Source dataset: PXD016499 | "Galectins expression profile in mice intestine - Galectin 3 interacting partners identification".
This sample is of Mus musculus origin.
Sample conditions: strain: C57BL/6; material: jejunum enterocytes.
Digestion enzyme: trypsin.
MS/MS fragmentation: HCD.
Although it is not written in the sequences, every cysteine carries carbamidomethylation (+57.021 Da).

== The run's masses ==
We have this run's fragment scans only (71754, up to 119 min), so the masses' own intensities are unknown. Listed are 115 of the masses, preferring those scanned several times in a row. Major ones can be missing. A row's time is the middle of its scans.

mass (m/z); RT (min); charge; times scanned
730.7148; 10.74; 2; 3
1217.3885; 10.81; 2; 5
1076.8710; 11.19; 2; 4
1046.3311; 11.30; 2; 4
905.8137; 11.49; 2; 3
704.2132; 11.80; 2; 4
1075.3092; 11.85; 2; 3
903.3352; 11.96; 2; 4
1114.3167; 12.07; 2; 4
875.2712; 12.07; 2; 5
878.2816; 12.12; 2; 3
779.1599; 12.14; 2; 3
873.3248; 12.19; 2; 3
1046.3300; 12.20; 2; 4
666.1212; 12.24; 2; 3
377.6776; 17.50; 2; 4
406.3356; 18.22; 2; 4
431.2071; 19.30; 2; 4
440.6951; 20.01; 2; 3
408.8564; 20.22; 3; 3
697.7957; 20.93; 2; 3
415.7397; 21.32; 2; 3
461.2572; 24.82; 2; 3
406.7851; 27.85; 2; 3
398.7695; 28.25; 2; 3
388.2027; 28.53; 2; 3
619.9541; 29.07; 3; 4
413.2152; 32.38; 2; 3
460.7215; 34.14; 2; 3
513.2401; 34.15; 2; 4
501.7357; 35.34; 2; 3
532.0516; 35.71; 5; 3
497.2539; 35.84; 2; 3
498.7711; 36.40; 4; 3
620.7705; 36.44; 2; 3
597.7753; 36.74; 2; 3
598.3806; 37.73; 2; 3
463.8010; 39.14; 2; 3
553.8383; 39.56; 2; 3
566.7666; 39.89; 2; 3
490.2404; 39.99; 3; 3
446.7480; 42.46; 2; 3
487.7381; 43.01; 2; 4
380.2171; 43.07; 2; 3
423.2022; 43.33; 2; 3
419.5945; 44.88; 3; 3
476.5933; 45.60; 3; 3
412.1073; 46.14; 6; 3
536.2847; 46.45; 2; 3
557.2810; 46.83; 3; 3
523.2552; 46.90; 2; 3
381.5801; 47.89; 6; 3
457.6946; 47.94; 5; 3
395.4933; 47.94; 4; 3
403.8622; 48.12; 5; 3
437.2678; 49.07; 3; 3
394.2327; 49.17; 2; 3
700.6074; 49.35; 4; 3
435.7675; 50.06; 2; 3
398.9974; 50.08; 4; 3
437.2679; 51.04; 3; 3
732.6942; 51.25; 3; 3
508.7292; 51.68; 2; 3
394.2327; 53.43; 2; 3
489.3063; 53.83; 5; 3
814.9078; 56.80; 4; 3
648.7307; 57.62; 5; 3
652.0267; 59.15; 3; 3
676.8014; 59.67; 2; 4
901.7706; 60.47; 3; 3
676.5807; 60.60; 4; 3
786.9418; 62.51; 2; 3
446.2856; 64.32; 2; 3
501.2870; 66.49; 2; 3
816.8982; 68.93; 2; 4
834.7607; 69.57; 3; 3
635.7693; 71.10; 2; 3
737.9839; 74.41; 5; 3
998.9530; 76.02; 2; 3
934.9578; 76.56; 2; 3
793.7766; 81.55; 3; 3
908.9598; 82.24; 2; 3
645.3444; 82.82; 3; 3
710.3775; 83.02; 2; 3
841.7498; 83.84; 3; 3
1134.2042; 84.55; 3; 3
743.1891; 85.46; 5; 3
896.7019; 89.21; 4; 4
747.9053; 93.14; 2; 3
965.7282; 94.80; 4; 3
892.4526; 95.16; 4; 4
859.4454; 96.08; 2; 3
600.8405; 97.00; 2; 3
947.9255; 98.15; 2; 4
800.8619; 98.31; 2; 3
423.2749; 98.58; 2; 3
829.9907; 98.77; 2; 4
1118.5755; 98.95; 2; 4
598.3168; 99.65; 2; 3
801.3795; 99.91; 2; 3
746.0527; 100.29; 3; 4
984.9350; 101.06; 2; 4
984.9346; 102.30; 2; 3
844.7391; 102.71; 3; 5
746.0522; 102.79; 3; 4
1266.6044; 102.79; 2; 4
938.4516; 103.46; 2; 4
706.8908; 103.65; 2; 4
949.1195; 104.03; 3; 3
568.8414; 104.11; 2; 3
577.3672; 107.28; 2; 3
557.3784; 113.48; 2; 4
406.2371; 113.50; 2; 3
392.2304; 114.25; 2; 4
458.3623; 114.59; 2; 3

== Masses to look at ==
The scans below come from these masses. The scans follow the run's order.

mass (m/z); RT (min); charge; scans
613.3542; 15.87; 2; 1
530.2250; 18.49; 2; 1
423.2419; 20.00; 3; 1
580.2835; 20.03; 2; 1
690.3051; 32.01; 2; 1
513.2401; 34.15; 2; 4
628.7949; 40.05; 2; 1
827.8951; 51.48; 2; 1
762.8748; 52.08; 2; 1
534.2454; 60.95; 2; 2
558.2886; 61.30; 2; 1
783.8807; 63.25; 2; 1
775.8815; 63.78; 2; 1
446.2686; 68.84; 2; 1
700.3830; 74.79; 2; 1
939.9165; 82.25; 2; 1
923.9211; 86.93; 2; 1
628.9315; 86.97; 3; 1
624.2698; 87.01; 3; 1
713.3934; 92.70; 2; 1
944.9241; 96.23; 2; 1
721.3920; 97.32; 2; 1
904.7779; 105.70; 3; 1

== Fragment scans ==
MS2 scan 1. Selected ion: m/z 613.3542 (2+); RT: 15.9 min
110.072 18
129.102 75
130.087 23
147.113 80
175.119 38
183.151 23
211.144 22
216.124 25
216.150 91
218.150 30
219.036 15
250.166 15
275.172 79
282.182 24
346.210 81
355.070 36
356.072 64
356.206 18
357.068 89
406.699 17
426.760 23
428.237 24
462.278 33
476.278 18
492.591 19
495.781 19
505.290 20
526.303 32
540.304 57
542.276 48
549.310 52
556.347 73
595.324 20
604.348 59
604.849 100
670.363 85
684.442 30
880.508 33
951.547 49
Peak identities: p-NH3^2 (604.849), b6 (670.363), y4 (346.210), y1 (147.113), y3 (275.172), y1-H2O (129.102), y6 (556.347), p-H2O^2 (604.348), b11^2 (540.304), b9 (951.547), b5 (542.276), b8 (880.508), y11-H2O^2 (526.303), y2 (218.150), y7 (684.442), internal PLA (282.182), y1-NH3 (130.087), internal PL-CO (183.151), internal PL (211.144), b10-H2O^2 (495.781), b3 (356.206), b9^2 (476.278)
Peptide call: RAQGEKPLAGAK, probability 0.99

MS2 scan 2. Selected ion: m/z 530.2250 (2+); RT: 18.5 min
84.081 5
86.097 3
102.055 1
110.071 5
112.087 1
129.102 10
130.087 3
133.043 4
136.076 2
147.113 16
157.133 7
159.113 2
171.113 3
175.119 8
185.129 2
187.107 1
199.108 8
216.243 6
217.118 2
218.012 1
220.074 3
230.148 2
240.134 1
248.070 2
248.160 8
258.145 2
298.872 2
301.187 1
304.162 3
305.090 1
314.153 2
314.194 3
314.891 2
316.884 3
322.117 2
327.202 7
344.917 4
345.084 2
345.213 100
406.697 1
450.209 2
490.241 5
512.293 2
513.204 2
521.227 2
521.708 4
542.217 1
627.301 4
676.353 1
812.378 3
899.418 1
Peak identities: y1 (175.119), y3 (490.241), immonium H (110.071), y4 (627.301), p-NH3^2 (521.708), a1 (133.043), a2 (220.074), y2 (304.162), y6 (812.378), b2 (248.070), p-H2O^2 (521.227), y7^2 (450.209), y4^2 (314.153), b3 (305.090), y6^2 (406.697), immonium E (102.055), immonium R-NH3 (112.087), y7 (899.418)
Peptide call: CSGQHWER, probability 0.99

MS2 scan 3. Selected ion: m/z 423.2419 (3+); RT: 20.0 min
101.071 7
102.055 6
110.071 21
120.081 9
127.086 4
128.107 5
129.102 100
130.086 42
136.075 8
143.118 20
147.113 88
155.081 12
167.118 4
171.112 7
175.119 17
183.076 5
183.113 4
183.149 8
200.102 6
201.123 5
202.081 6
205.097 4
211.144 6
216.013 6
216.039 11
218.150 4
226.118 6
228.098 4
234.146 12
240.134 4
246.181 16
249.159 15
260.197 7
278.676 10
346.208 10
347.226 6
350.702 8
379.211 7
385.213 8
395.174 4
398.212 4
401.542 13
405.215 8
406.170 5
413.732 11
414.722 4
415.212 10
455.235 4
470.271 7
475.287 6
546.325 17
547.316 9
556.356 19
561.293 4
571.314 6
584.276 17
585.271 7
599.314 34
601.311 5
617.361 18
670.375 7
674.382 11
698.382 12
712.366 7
Compared with scan 1, this peptide measures about 42.01 Da heavier. Recurring here: scan 1's y1, y2 and y4. Moved by the same mass: scan 1's b3 to 398.212, b5 to 584.276, b6 to 712.366.
Peak identities: y1-H2O (129.102), y1 (147.113), y1-NH3 (130.086), b5 (584.276), y6^2 (278.676), y4 (346.208), b7^2 (405.215), immonium Q (101.071), b6 (712.366), internal AGA (200.102), immonium E (102.055), y2-NH3 (201.123), b3 (398.212), y2 (218.150), b4 (455.235)
Peptide call: (+42.01)-RAQGEKPLAGAK, probability 0.80; else something unlisted, probability 0.20

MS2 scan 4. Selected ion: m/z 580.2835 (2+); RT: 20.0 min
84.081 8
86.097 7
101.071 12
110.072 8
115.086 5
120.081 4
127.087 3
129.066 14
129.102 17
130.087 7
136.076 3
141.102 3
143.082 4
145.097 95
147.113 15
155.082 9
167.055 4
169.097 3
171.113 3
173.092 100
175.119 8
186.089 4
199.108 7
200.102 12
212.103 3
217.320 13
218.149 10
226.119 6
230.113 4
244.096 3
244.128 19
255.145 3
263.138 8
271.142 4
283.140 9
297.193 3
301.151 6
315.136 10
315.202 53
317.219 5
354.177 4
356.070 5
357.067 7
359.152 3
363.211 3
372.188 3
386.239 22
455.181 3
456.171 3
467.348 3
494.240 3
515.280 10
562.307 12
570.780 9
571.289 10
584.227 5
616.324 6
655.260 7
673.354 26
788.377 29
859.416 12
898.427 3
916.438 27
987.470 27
Peak identities: b2 (173.092), a2 (145.097), y3 (315.202), y8 (788.377), y11 (987.470), y10 (916.438), y7 (673.354), y4 (386.239), b3 (244.128), y1-H2O (129.102), y1 (147.113), internal AG (129.066), internal AG-CO (101.071), internal AAG (200.102), y9 (859.416), y2 (218.149), y5 (515.280), b4-H2O (283.140), b2-H2O (155.082), immonium K-NH3 (84.081), y1-NH3 (130.087), b4 (301.151), y6 (616.324), b3-H2O (226.119), internal AA-CO (115.086), internal AA (143.082), b5-H2O (354.177), internal AAGA (271.142), internal AP (169.097), y11^2 (494.240), y10-H2O (898.427), b5 (372.188), y3-H2O (297.193), internal AP-CO (141.102)
Peptide call: TAAGADGTEAPAK, probability 0.99

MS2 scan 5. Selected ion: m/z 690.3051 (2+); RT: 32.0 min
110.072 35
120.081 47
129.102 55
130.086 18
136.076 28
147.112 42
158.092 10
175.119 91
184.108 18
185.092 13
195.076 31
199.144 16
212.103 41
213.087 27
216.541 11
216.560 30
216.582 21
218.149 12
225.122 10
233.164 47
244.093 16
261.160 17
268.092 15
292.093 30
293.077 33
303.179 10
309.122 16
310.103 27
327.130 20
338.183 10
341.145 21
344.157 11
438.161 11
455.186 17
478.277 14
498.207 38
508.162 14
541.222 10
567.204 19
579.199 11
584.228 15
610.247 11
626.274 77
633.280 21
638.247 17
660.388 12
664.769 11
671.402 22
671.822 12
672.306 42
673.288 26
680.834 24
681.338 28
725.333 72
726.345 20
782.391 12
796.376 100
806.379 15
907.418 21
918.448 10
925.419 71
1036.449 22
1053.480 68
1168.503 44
Peak identities: y6 (796.376), y1 (175.119), y4 (626.274), y5 (725.333), y7 (925.419), y8 (1053.480), y9 (1168.503), b2 (212.103), y3 (498.207), b2-NH3 (195.076), immonium Y (136.076), b3-NH3 (310.103), internal PD (213.087), y8-NH3 (1036.449), internal PDQ (341.145), y7-H2O (907.418), y10^2 (633.280), b3 (327.130), b5-NH3 (567.204), a2 (184.108), b4 (455.186), b6-NH3 (638.247), internal DQ (244.093), b3-H2O (309.122), b5 (584.228), internal PD-CO (185.092), b4-NH3 (438.161), y1-NH3 (158.092), internal PDQEA (541.222), y2 (338.183)
Peptide call: NPDQEAVQCYR, probability 0.99

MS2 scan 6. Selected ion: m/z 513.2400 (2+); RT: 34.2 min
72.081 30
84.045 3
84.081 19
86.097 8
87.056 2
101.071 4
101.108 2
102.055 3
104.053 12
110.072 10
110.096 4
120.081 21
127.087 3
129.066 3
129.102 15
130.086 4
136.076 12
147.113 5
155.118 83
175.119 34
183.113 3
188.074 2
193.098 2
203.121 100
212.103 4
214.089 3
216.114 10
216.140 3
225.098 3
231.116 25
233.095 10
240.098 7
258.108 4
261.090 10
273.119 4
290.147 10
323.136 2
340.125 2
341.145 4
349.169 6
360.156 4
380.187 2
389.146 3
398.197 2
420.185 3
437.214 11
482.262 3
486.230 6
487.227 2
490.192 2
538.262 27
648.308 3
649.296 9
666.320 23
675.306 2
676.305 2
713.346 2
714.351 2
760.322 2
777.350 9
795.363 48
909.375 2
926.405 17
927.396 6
Peak identities: a2 (203.121), y6 (795.363), y1 (175.119), immonium V (72.081), y4 (538.262), b2 (231.116), y5 (666.320), immonium F (120.081), y7 (926.405), immonium M (104.053), y3 (437.214), y2 (290.147), internal ME-CO (233.095), internal ME (261.090), y6-H2O (777.350), y5-NH3 (649.296), internal EQ-H2O (240.098), y2-NH3 (273.119), internal EQ (258.108), immonium Q (101.071), b3 (360.156), y5-H2O (648.308), immonium E (102.055), immonium E-H2O (84.045), internal MEQ (389.146), y3-NH3 (420.185), y7-NH3 (909.375)
Peptide call: VMEQTFDR, probability 0.99

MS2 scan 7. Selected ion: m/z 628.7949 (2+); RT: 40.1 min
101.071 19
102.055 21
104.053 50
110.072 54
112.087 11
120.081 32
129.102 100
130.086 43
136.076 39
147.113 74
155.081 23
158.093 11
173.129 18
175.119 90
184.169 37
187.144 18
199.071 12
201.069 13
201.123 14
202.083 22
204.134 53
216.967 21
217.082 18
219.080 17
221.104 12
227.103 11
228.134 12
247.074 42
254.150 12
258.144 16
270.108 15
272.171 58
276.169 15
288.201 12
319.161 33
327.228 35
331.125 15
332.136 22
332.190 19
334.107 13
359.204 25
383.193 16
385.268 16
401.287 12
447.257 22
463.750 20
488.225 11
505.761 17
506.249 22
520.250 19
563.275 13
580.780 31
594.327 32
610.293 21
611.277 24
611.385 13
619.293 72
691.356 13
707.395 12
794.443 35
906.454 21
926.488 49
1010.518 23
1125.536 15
Peak identities: y1-H2O (129.102), y1 (147.113), y2 (204.134), immonium M (104.053), y1-NH3 (130.086), b2 (247.074), y7 (794.443), y3 (319.161), y5 (594.327), immonium F (120.081), y9 (1010.518), y4 (447.257), immonium E (102.055), y8-NH3 (906.454), a2 (219.080), y9^2 (505.761), y10 (1125.536), b3 (334.107), y10^2 (563.275)
Peptide call: MDSESLFKDGK, probability 0.99

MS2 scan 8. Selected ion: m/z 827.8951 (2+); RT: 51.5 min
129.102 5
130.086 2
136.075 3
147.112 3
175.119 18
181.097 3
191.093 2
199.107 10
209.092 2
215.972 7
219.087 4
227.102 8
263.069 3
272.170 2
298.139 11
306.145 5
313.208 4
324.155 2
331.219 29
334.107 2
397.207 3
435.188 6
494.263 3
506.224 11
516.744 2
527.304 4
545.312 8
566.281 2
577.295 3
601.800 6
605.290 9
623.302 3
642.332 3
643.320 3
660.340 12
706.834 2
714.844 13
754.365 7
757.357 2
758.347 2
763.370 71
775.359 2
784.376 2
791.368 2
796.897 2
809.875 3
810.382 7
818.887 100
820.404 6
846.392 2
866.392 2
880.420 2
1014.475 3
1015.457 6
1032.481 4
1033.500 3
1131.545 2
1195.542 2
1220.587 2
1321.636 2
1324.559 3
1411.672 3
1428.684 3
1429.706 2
Peak identities: p-H2O^2 (818.887), y13^2 (763.370), y2 (331.219), y1 (175.119), y12^2 (714.844), y5 (660.340), internal PEA (298.139), b5-H2O (506.224), a2 (199.107), b6-H2O (605.290), b2 (227.102), y4 (545.312), y13-H2O^2 (754.365), y8-NH3 (1015.457), y10^2 (601.800), b4-H2O (435.188), b3-H2O (306.145), y8 (1032.481), y4-H2O (527.304), y2-H2O (313.208), y5-NH3 (643.320), b6 (623.302), y12 (1428.684), y5-H2O (642.332), y8-H2O (1014.475), internal PPEAV (494.263), b12 (1324.559), internal PEAV (397.207), b2-H2O (209.092), y9^2 (566.281), y6 (775.359), b3 (324.155), y6-NH3 (758.347), y6-H2O (757.357), b7-H2O (791.368), b8 (880.420), y8^2 (516.744), y9 (1131.545)
Peptide call: EPPEAVWADDVDRR, probability 0.99

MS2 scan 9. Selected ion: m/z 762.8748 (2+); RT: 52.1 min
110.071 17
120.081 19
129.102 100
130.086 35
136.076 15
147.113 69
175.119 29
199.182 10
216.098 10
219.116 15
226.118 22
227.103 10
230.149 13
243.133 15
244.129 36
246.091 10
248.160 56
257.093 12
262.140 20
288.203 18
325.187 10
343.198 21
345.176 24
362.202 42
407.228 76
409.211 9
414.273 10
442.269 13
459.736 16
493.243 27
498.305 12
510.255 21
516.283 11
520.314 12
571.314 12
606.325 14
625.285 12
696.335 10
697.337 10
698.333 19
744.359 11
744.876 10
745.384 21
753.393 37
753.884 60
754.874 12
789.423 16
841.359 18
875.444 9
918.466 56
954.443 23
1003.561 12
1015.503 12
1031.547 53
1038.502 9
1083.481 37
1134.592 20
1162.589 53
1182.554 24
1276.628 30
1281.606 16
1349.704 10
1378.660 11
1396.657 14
Peak identities: y1-H2O (129.102), y1 (147.113), p-H2O^2 (753.884), y9 (1083.481), b2 (244.129), y1-NH3 (130.086), y10 (1182.554), y8 (954.443), b2-H2O (226.118), b3 (343.198), y4 (510.255), y2 (262.140), immonium F (120.081), y7 (841.359), y11 (1281.606), y12 (1396.657), b4 (442.269), b9 (1015.503), y5 (625.285), b5 (571.314), b12 (1378.660), b3-H2O (325.187), b2-NH3 (227.103), a4 (414.273), y3 (409.211)
Peptide call: KDVVELTDDTFDK, probability 0.99

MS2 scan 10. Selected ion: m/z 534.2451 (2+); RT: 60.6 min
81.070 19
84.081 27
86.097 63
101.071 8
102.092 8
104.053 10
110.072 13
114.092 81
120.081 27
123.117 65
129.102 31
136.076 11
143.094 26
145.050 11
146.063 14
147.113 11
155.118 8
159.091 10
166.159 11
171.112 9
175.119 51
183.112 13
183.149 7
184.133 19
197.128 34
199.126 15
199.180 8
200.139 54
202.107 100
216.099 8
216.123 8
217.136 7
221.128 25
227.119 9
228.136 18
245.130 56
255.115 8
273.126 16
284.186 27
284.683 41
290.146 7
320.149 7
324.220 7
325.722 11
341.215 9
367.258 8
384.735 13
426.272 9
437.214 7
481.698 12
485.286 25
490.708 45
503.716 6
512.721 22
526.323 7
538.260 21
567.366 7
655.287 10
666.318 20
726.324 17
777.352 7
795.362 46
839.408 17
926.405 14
Relative to scan 6, the neutral mass is about 42.01 Da heavier. Shared peaks include that scan's y1, y2, y3, y4, y5, y6 and y7. Shifted by that mass: that scan's b2 to 273.126.
Peak identities: a1 (114.092), a2 (245.130), y1 (175.119), y6 (795.362), immonium F (120.081), y4 (538.260), y5 (666.318), b2 (273.126), y7 (926.405), immonium M (104.053), immonium Q (101.071), b2-H2O (255.115), y3 (437.214), y2 (290.146), y6-H2O (777.352)
Peptide call: (+42.01)-VMEQTFDR, probability 0.80; else something unlisted, probability 0.20

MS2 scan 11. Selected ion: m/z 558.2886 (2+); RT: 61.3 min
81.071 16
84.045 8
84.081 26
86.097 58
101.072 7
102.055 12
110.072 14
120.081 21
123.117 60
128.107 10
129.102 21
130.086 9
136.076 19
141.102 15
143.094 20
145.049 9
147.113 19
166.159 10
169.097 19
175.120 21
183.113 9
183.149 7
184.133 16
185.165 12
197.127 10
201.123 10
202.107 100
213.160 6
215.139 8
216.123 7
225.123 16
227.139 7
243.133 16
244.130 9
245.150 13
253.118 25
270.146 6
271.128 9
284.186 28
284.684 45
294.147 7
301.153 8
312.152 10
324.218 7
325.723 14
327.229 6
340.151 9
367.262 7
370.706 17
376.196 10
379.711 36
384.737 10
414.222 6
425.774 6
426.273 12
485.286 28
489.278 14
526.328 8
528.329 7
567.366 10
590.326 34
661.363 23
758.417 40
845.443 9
Peak identities: immonium L/I (86.097), y7 (758.417), y7^2 (379.711), immonium K-NH3 (84.081), b2-H2O (253.118), y6 (661.363), y1-H2O (129.102), y1 (147.113), y7-H2O^2 (370.706), a2 (243.133), a1 (128.107), y8 (845.443), y1-NH3 (130.086), b3-H2O (340.151), b2 (271.128), y8-H2O^2 (414.222)
Peptide call: (+42.01)-LDSPSRSPSK, probability 0.35; else something unlisted, probability 0.65

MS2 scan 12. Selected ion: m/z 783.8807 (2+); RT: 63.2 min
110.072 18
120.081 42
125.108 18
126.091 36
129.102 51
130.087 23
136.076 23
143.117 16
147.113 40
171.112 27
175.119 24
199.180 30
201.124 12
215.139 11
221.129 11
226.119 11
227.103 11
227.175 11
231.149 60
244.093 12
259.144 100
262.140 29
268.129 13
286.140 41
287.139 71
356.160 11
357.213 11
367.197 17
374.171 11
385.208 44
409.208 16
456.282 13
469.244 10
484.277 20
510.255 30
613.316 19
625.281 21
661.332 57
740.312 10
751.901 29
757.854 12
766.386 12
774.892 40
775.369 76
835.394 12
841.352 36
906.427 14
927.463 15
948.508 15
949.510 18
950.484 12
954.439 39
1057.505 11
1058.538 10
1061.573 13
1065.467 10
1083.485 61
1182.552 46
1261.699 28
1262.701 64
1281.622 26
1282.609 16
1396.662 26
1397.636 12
Relative to scan 9, the neutral mass is about 42.01 Da heavier. The peaks in common include that scan's y4, y5, y7, y8, y9, y10, y11 and y12. Moved by the same mass: scan 9's b2 to 286.140, b3 to 385.208, b4 to 484.277, b5 to 613.316, b9 to 1057.505.
Peak identities: p-NH3^2 (775.369), y9 (1083.485), y1-H2O (129.102), y10 (1182.552), b3 (385.208), immonium F (120.081), b2 (286.140), y1 (147.113), y8 (954.439), y7 (841.352), y4 (510.255), y2 (262.140), b1 (171.112), y12 (1396.662), y11 (1281.622), y1-NH3 (130.087), y5 (625.281), b4 (484.277), b5 (613.316), b3-H2O (367.197), y3 (409.208), a1 (143.117), a4 (456.282), b2-H2O (268.129), b9 (1057.505), internal LT (215.139), a3 (357.213), y6 (740.312), y9-H2O (1065.467)
Peptide call: (+42.01)-KDVVELTDDTFDK, probability 0.90

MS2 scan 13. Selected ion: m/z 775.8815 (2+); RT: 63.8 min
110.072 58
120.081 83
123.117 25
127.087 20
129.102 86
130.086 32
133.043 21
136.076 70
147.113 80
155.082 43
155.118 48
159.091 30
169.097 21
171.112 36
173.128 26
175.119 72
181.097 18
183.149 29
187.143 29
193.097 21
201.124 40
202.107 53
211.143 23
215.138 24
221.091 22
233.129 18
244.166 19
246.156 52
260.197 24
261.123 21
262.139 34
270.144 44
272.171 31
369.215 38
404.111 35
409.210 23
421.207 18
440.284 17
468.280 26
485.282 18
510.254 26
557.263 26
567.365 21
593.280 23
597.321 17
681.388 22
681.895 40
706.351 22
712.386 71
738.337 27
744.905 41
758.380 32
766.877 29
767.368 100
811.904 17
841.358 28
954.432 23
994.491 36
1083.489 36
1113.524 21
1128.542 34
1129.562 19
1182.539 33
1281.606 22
Compared with scan 9, the neutral mass is about 26.01 Da heavier. Recurring here: scan 9's y2, y3, y4, y7, y8, y9, y10 and y11. Moved by the same mass: that scan's b2 to 270.144, b3 to 369.215, b4 to 468.280, b5 to 597.321.
Peak identities: p-NH3^2 (767.368), y1-H2O (129.102), immonium F (120.081), y1 (147.113), b1 (155.118), b2 (270.144), b3 (369.215), y9 (1083.489), y2 (262.139), y10 (1182.539), y1-NH3 (130.086), p-H2O^2 (766.877), y7 (841.358), y4 (510.254), b4 (468.280), y3 (409.210), y8 (954.432), y11 (1281.606), b5 (597.321), a4 (440.284)
Peptide call: (+26.02)-KDVVELTDDTFDK, probability 0.70; else something unlisted, probability 0.30

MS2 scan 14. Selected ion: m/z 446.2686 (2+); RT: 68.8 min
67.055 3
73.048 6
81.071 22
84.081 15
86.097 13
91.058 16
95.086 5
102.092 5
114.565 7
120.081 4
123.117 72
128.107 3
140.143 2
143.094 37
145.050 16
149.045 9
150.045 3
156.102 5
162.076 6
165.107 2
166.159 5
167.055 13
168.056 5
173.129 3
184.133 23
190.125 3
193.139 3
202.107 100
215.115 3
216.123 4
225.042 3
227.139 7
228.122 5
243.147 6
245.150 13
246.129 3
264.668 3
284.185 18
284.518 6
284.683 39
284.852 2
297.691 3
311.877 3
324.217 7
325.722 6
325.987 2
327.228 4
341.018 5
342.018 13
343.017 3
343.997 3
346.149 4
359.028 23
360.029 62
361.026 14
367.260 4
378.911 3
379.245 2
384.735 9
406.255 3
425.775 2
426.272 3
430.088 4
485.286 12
Peak identities: immonium K-NH3 (84.081), immonium L/I (86.097), immonium F (120.081), a2 (173.129)
Peptide call: LSFNLLGK, probability 0.60; else something unlisted, probability 0.40

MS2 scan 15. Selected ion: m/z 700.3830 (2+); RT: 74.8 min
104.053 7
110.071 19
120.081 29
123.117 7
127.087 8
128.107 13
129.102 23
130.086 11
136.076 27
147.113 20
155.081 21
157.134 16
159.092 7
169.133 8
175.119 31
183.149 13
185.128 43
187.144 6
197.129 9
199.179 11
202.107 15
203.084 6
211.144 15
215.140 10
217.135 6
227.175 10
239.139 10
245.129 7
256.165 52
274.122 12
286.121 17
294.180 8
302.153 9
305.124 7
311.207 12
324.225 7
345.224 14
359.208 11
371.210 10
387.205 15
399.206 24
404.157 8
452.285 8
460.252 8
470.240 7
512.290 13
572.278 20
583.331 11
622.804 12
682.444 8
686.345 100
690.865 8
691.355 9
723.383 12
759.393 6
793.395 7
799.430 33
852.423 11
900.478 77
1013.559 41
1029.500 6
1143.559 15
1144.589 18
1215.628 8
Peak identities: y6 (686.345), y8 (900.478), b3 (256.165), b2 (185.128), y9 (1013.559), y7 (799.430), y1 (175.119), a2 (157.134), b4 (387.205), y3 (345.224), internal AAM (274.122), a4 (359.208), b6-H2O (583.331), internal LT (215.140), internal LT-H2O (197.129), y11 (1215.628), y4 (460.252), immonium M (104.053), internal ML (245.129), internal ML-CO (217.135), internal AM (203.084), internal LT-CO (187.144)
Peptide call: LAAMLTLPEDVAR, probability 0.99
Apparently also in the isolation window: IPGMLIIDTPGHESFSNLR, charge 3, m/z 699.70; its peaks: b2 (211.144), b4 (399.206), b5 (512.290), y7 (852.423), y10 (1143.559)

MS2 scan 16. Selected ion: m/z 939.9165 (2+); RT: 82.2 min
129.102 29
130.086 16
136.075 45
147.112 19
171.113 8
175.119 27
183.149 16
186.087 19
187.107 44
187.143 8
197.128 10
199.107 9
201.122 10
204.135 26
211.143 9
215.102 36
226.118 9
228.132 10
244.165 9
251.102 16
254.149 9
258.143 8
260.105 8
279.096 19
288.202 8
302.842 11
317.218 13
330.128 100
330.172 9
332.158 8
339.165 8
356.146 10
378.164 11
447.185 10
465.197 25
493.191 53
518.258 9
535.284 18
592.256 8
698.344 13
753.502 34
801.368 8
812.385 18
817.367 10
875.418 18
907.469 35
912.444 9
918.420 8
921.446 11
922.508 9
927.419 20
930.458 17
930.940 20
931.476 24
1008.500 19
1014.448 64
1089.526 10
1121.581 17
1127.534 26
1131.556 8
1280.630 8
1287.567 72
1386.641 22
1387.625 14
Peak identities: b3 (330.128), y10 (1287.567), y8 (1014.448), b4 (493.191), immonium Y (136.075), a2 (187.107), b2 (215.102), y1-H2O (129.102), y2 (204.135), y9 (1127.534), a4 (465.197), y11 (1386.641), y7 (927.419), y1 (147.112), internal DY (279.096), y4 (535.284), y6 (812.385), y1-NH3 (130.086), internal DY-CO (251.102), y3 (317.218), y5 (698.344), internal VDY (378.164), internal IS (201.122), y4-NH3 (518.258), b5 (592.256), internal W(+31.99)L (332.158), internal LG (171.113), internal VC (260.105)
Peptide call: DVDYVCISDNYW(+31.99)LGK, probability 0.90

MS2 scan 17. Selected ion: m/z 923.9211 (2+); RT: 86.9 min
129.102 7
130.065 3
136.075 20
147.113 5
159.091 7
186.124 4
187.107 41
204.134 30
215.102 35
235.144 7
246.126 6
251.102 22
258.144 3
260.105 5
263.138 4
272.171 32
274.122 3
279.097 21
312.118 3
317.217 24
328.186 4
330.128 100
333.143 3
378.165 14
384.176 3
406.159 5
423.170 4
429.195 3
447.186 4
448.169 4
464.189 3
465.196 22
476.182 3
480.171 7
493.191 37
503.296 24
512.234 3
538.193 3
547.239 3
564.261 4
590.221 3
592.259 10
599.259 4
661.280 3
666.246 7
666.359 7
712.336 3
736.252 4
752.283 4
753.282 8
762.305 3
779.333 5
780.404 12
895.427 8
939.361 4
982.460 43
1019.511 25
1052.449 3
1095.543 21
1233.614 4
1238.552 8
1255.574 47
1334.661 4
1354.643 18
Compared with scan 16, this peptide measures about 31.99 Da lighter. The peaks in common include scan 16's b2, b3, b4, b5, y1, y2 and y3. Shifted by that mass: that scan's y4 to 503.296, y5 to 666.359, y6 to 780.404, y7 to 895.427, y8 to 982.460.
Peak identities: b3 (330.128), y10 (1255.574), y8 (982.460), a2 (187.107), b4 (493.191), b2 (215.102), y2 (204.134), y4 (503.296), y3 (317.217), a4 (465.196), internal DY-CO (251.102), y9 (1095.543), internal DY (279.097), immonium Y (136.075), y11 (1354.643), internal VDY (378.165), y6 (780.404), b5 (592.259), y7 (895.427), y10-NH3 (1238.552), internal SDNY (480.171), immonium W (159.091), internal YV-CO (235.144), y5 (666.359), y1-H2O (129.102), internal CI-CO (246.126), internal VC (260.105), y1 (147.113), a5 (564.261), internal YVC (423.170), y2-H2O (186.124), b6 (752.283), internal YV (263.138), internal DYVC (538.193), internal CI (274.122), b3-H2O (312.118), internal CISD (476.182), internal NYW (464.189)
Peptide call: DVDYVCISDNYWLGK, probability 0.99

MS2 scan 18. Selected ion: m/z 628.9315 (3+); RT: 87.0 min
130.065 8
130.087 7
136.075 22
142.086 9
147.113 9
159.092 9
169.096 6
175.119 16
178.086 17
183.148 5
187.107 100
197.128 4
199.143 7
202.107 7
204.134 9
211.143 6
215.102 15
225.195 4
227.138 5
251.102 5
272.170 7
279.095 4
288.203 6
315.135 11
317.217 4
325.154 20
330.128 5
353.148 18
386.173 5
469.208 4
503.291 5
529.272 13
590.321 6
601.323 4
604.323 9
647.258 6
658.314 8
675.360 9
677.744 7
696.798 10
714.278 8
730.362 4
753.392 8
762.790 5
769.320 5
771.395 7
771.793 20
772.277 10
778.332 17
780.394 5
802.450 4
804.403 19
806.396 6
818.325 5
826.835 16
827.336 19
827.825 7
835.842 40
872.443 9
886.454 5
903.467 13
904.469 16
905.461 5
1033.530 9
Against scan 17, the neutral mass is about 37.95 Da heavier. Recurring here: that scan's b2, b3, y1, y2, y3, y4 and y6.
Peak identities: a2 (187.107), y13^2 (835.842), immonium Y (136.075), y13-NH3^2 (827.336), y12^2 (778.332), y13-H2O^2 (826.835), b2 (215.102), y11^2 (696.798), immonium W (159.092), y2 (204.134), y1 (147.113), y1-NH3 (130.087), y10^2 (647.258), y6 (780.394), b3 (330.128), y4 (503.291), y12-H2O^2 (769.320), internal DY-CO (251.102), y3 (317.217), internal DY (279.095)
Peptide call: DVDYVCISDNYWLGK with a calcium ion in place of two protons (+37.947 Da) (unlocalised), probability 0.90

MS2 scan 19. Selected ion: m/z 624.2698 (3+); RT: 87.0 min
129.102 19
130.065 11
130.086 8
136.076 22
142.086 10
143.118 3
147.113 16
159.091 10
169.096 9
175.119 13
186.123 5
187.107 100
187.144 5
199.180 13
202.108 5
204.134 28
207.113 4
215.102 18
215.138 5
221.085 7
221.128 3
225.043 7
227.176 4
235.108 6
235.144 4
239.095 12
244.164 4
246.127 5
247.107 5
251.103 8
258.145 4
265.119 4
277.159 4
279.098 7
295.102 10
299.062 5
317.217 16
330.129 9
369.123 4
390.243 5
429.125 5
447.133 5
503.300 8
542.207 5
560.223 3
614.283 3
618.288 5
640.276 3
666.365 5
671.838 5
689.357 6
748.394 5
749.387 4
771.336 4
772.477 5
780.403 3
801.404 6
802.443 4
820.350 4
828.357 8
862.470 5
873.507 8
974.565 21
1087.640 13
Against scan 17, this peptide measures about 23.96 Da heavier. The peaks in common include scan 17's b2, b3, y1, y2, y3, y4, y5 and y6.
Peak identities: a2 (187.107), y2 (204.134), immonium Y (136.076), y1-H2O (129.102), b2 (215.102), y3 (317.217), y1 (147.113), immonium W (159.091), b3 (330.129), y1-NH3 (130.086), y4 (503.300), internal DY-CO (251.103), internal DY (279.098), y5 (666.365), y2-H2O (186.123), y12^2 (771.336), y6 (780.403), y10^2 (640.276)
Peptide call: DVDYVCISDNYWLGK and an aluminium ion in place of three protons (+23.958 Da), position not fixed by the fragments, probability 0.90

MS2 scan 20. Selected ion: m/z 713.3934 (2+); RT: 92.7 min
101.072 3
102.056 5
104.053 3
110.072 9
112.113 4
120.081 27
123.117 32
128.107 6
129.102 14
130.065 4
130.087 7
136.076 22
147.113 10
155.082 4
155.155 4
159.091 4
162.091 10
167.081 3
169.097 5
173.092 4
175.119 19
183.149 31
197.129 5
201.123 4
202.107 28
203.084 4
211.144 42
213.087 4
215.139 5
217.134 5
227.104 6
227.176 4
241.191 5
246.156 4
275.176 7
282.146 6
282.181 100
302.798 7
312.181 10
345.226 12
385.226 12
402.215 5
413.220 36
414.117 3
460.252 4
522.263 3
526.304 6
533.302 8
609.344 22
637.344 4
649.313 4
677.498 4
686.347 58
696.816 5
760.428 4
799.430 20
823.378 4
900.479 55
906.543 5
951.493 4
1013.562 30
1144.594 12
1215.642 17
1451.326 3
Against scan 15, this peptide measures about 26.02 Da heavier. The peaks in common include that scan's y1, y3, y4, y6, y7, y8, y9 and y11. Moved by the same mass: scan 15's b2 to 211.144, b3 to 282.181, b4 to 413.220.
Peak identities: b3 (282.181), y6 (686.347), y8 (900.479), b2 (211.144), b4 (413.220), a2 (183.149), y9 (1013.562), b6-H2O (609.344), y7 (799.430), y1 (175.119), y11 (1215.642), y10 (1144.594), a4 (385.226), y3 (345.226), internal PE (227.104), b5 (526.304), internal LT (215.139), immonium E (102.056), internal LT-H2O (197.129), internal AM (203.084), a1 (112.113), y2 (246.156), y4 (460.252), immonium M (104.053)
Peptide call: (+26.02)-LAAMLTLPEDVAR, probability 0.90

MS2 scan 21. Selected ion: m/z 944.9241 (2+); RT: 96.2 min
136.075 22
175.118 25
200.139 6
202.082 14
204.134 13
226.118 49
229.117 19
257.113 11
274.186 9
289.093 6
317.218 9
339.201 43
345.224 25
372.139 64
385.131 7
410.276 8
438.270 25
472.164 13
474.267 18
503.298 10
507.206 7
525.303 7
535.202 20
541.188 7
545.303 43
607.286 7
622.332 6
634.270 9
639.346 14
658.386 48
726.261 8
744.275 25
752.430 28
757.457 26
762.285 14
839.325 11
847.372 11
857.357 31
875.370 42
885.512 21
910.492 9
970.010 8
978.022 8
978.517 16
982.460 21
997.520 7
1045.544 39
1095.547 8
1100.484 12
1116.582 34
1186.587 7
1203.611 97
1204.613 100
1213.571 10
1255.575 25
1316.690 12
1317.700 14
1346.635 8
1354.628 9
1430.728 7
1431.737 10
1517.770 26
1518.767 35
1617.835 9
Against scan 17, the neutral mass is about 42.01 Da heavier. Shared peaks include scan 17's y2, y3, y4, y8, y9 and y10. Shifted by that mass: that scan's b2 to 257.113, b3 to 372.139, b4 to 535.202, b5 to 634.270.
Peak identities: b3 (372.139), y10 (1255.575), immonium Y (136.075), y8 (982.460), b4 (535.202), a2 (229.117), y2 (204.134), b2 (257.113), y4 (503.298), y3 (317.218), b5 (634.270), y9 (1095.547), a4 (507.206)
Peptide call: (+42.01)-DVDYVCISDNYWLGK, probability 0.85; else something unlisted, probability 0.15

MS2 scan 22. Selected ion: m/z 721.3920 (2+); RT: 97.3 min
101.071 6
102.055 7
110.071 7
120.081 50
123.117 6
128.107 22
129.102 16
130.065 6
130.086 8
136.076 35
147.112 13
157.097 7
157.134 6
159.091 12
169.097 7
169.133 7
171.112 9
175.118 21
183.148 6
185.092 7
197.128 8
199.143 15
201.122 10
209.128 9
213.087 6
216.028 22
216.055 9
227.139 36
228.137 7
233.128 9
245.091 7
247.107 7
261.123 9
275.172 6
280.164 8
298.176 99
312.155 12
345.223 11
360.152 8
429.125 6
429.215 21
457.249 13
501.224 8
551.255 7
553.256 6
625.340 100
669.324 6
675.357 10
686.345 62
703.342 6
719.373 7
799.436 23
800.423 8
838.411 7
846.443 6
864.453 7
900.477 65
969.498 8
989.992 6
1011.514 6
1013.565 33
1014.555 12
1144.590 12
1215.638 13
Compared with scan 15, the neutral mass is about 42.02 Da heavier. Recurring here: that scan's y1, y3, y6, y7, y8, y9 and y11. Moved by the same mass: that scan's b2 to 227.139, b3 to 298.176, b4 to 429.215.
Peak identities: b6-H2O (625.340), b3 (298.176), y8 (900.477), y6 (686.345), b2 (227.139), y9 (1013.565), y7 (799.436), a1 (128.107), b4 (429.215), y1 (175.118), a2 (199.143), y11 (1215.638), y10 (1144.590), y3 (345.223), b2-H2O (209.128), internal VA (171.112), b3-H2O (280.164), immonium E (102.055), y6-NH3 (669.324)
Peptide call: (+42.01)-LAAMLTLPEDVAR, probability 0.80; else something unlisted, probability 0.20

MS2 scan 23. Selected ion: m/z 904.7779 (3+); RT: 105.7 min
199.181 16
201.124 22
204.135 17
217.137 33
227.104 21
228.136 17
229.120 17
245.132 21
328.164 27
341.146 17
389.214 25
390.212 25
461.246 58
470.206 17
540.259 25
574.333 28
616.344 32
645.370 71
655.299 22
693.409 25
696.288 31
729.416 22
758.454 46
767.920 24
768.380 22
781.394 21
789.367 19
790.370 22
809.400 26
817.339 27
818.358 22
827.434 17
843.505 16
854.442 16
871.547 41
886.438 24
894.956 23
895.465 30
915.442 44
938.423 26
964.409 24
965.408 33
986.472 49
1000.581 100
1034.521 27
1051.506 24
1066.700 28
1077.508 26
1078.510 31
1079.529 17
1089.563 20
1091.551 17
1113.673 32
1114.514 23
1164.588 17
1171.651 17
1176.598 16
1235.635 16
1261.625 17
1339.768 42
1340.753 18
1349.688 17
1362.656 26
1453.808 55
Peak identities: y8 (986.472), y7 (915.442), a2 (217.137), b20-NH3^2 (1078.510), y18^2 (1034.521), y11 (1362.656), y4 (540.259), y9 (1114.514), y6 (768.380), y5 (655.299), b2 (245.132), y10 (1261.625)
Peptide call: IMSVVDPN(+0.98)HSGLVTFQAFIDFMSR, probability 0.70; else IMSVVDPNHSGLVTFQAFIDFMSR at M+1, probability 0.10; else something unlisted, probability 0.20

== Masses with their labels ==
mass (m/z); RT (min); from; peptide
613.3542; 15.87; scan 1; RAQGEKPLAGAK
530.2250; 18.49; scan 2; CSGQHWER
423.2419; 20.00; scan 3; (+42.01)-RAQGEKPLAGAK (uncertain)
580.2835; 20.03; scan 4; TAAGADGTEAPAK
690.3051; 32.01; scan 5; NPDQEAVQCYR
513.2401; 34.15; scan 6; VMEQTFDR
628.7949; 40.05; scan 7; MDSESLFKDGK
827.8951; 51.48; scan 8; EPPEAVWADDVDRR
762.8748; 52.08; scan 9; KDVVELTDDTFDK
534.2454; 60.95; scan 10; (+42.01)-VMEQTFDR (uncertain)
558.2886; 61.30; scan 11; (+42.01)-LDSPSRSPSK (only a guess)
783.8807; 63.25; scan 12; (+42.01)-KDVVELTDDTFDK
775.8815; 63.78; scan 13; (+26.02)-KDVVELTDDTFDK (uncertain)
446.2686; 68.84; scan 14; LSFNLLGK (uncertain)
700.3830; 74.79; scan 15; LAAMLTLPEDVAR
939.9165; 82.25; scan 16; DVDYVCISDNYW(+31.99)LGK
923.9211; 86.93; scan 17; DVDYVCISDNYWLGK
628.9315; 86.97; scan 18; DVDYVCISDNYWLGK and a calcium ion in place of two protons (+37.947 Da), position not fixed by the fragments
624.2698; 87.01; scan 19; DVDYVCISDNYWLGK with an aluminium ion in place of three protons (+23.958 Da) (unlocalised)
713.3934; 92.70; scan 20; (+26.02)-LAAMLTLPEDVAR
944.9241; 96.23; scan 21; (+42.01)-DVDYVCISDNYWLGK
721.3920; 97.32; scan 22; (+42.01)-LAAMLTLPEDVAR (uncertain)
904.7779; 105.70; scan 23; IMSVVDPN(+0.98)HSGLVTFQAFIDFMSR (uncertain)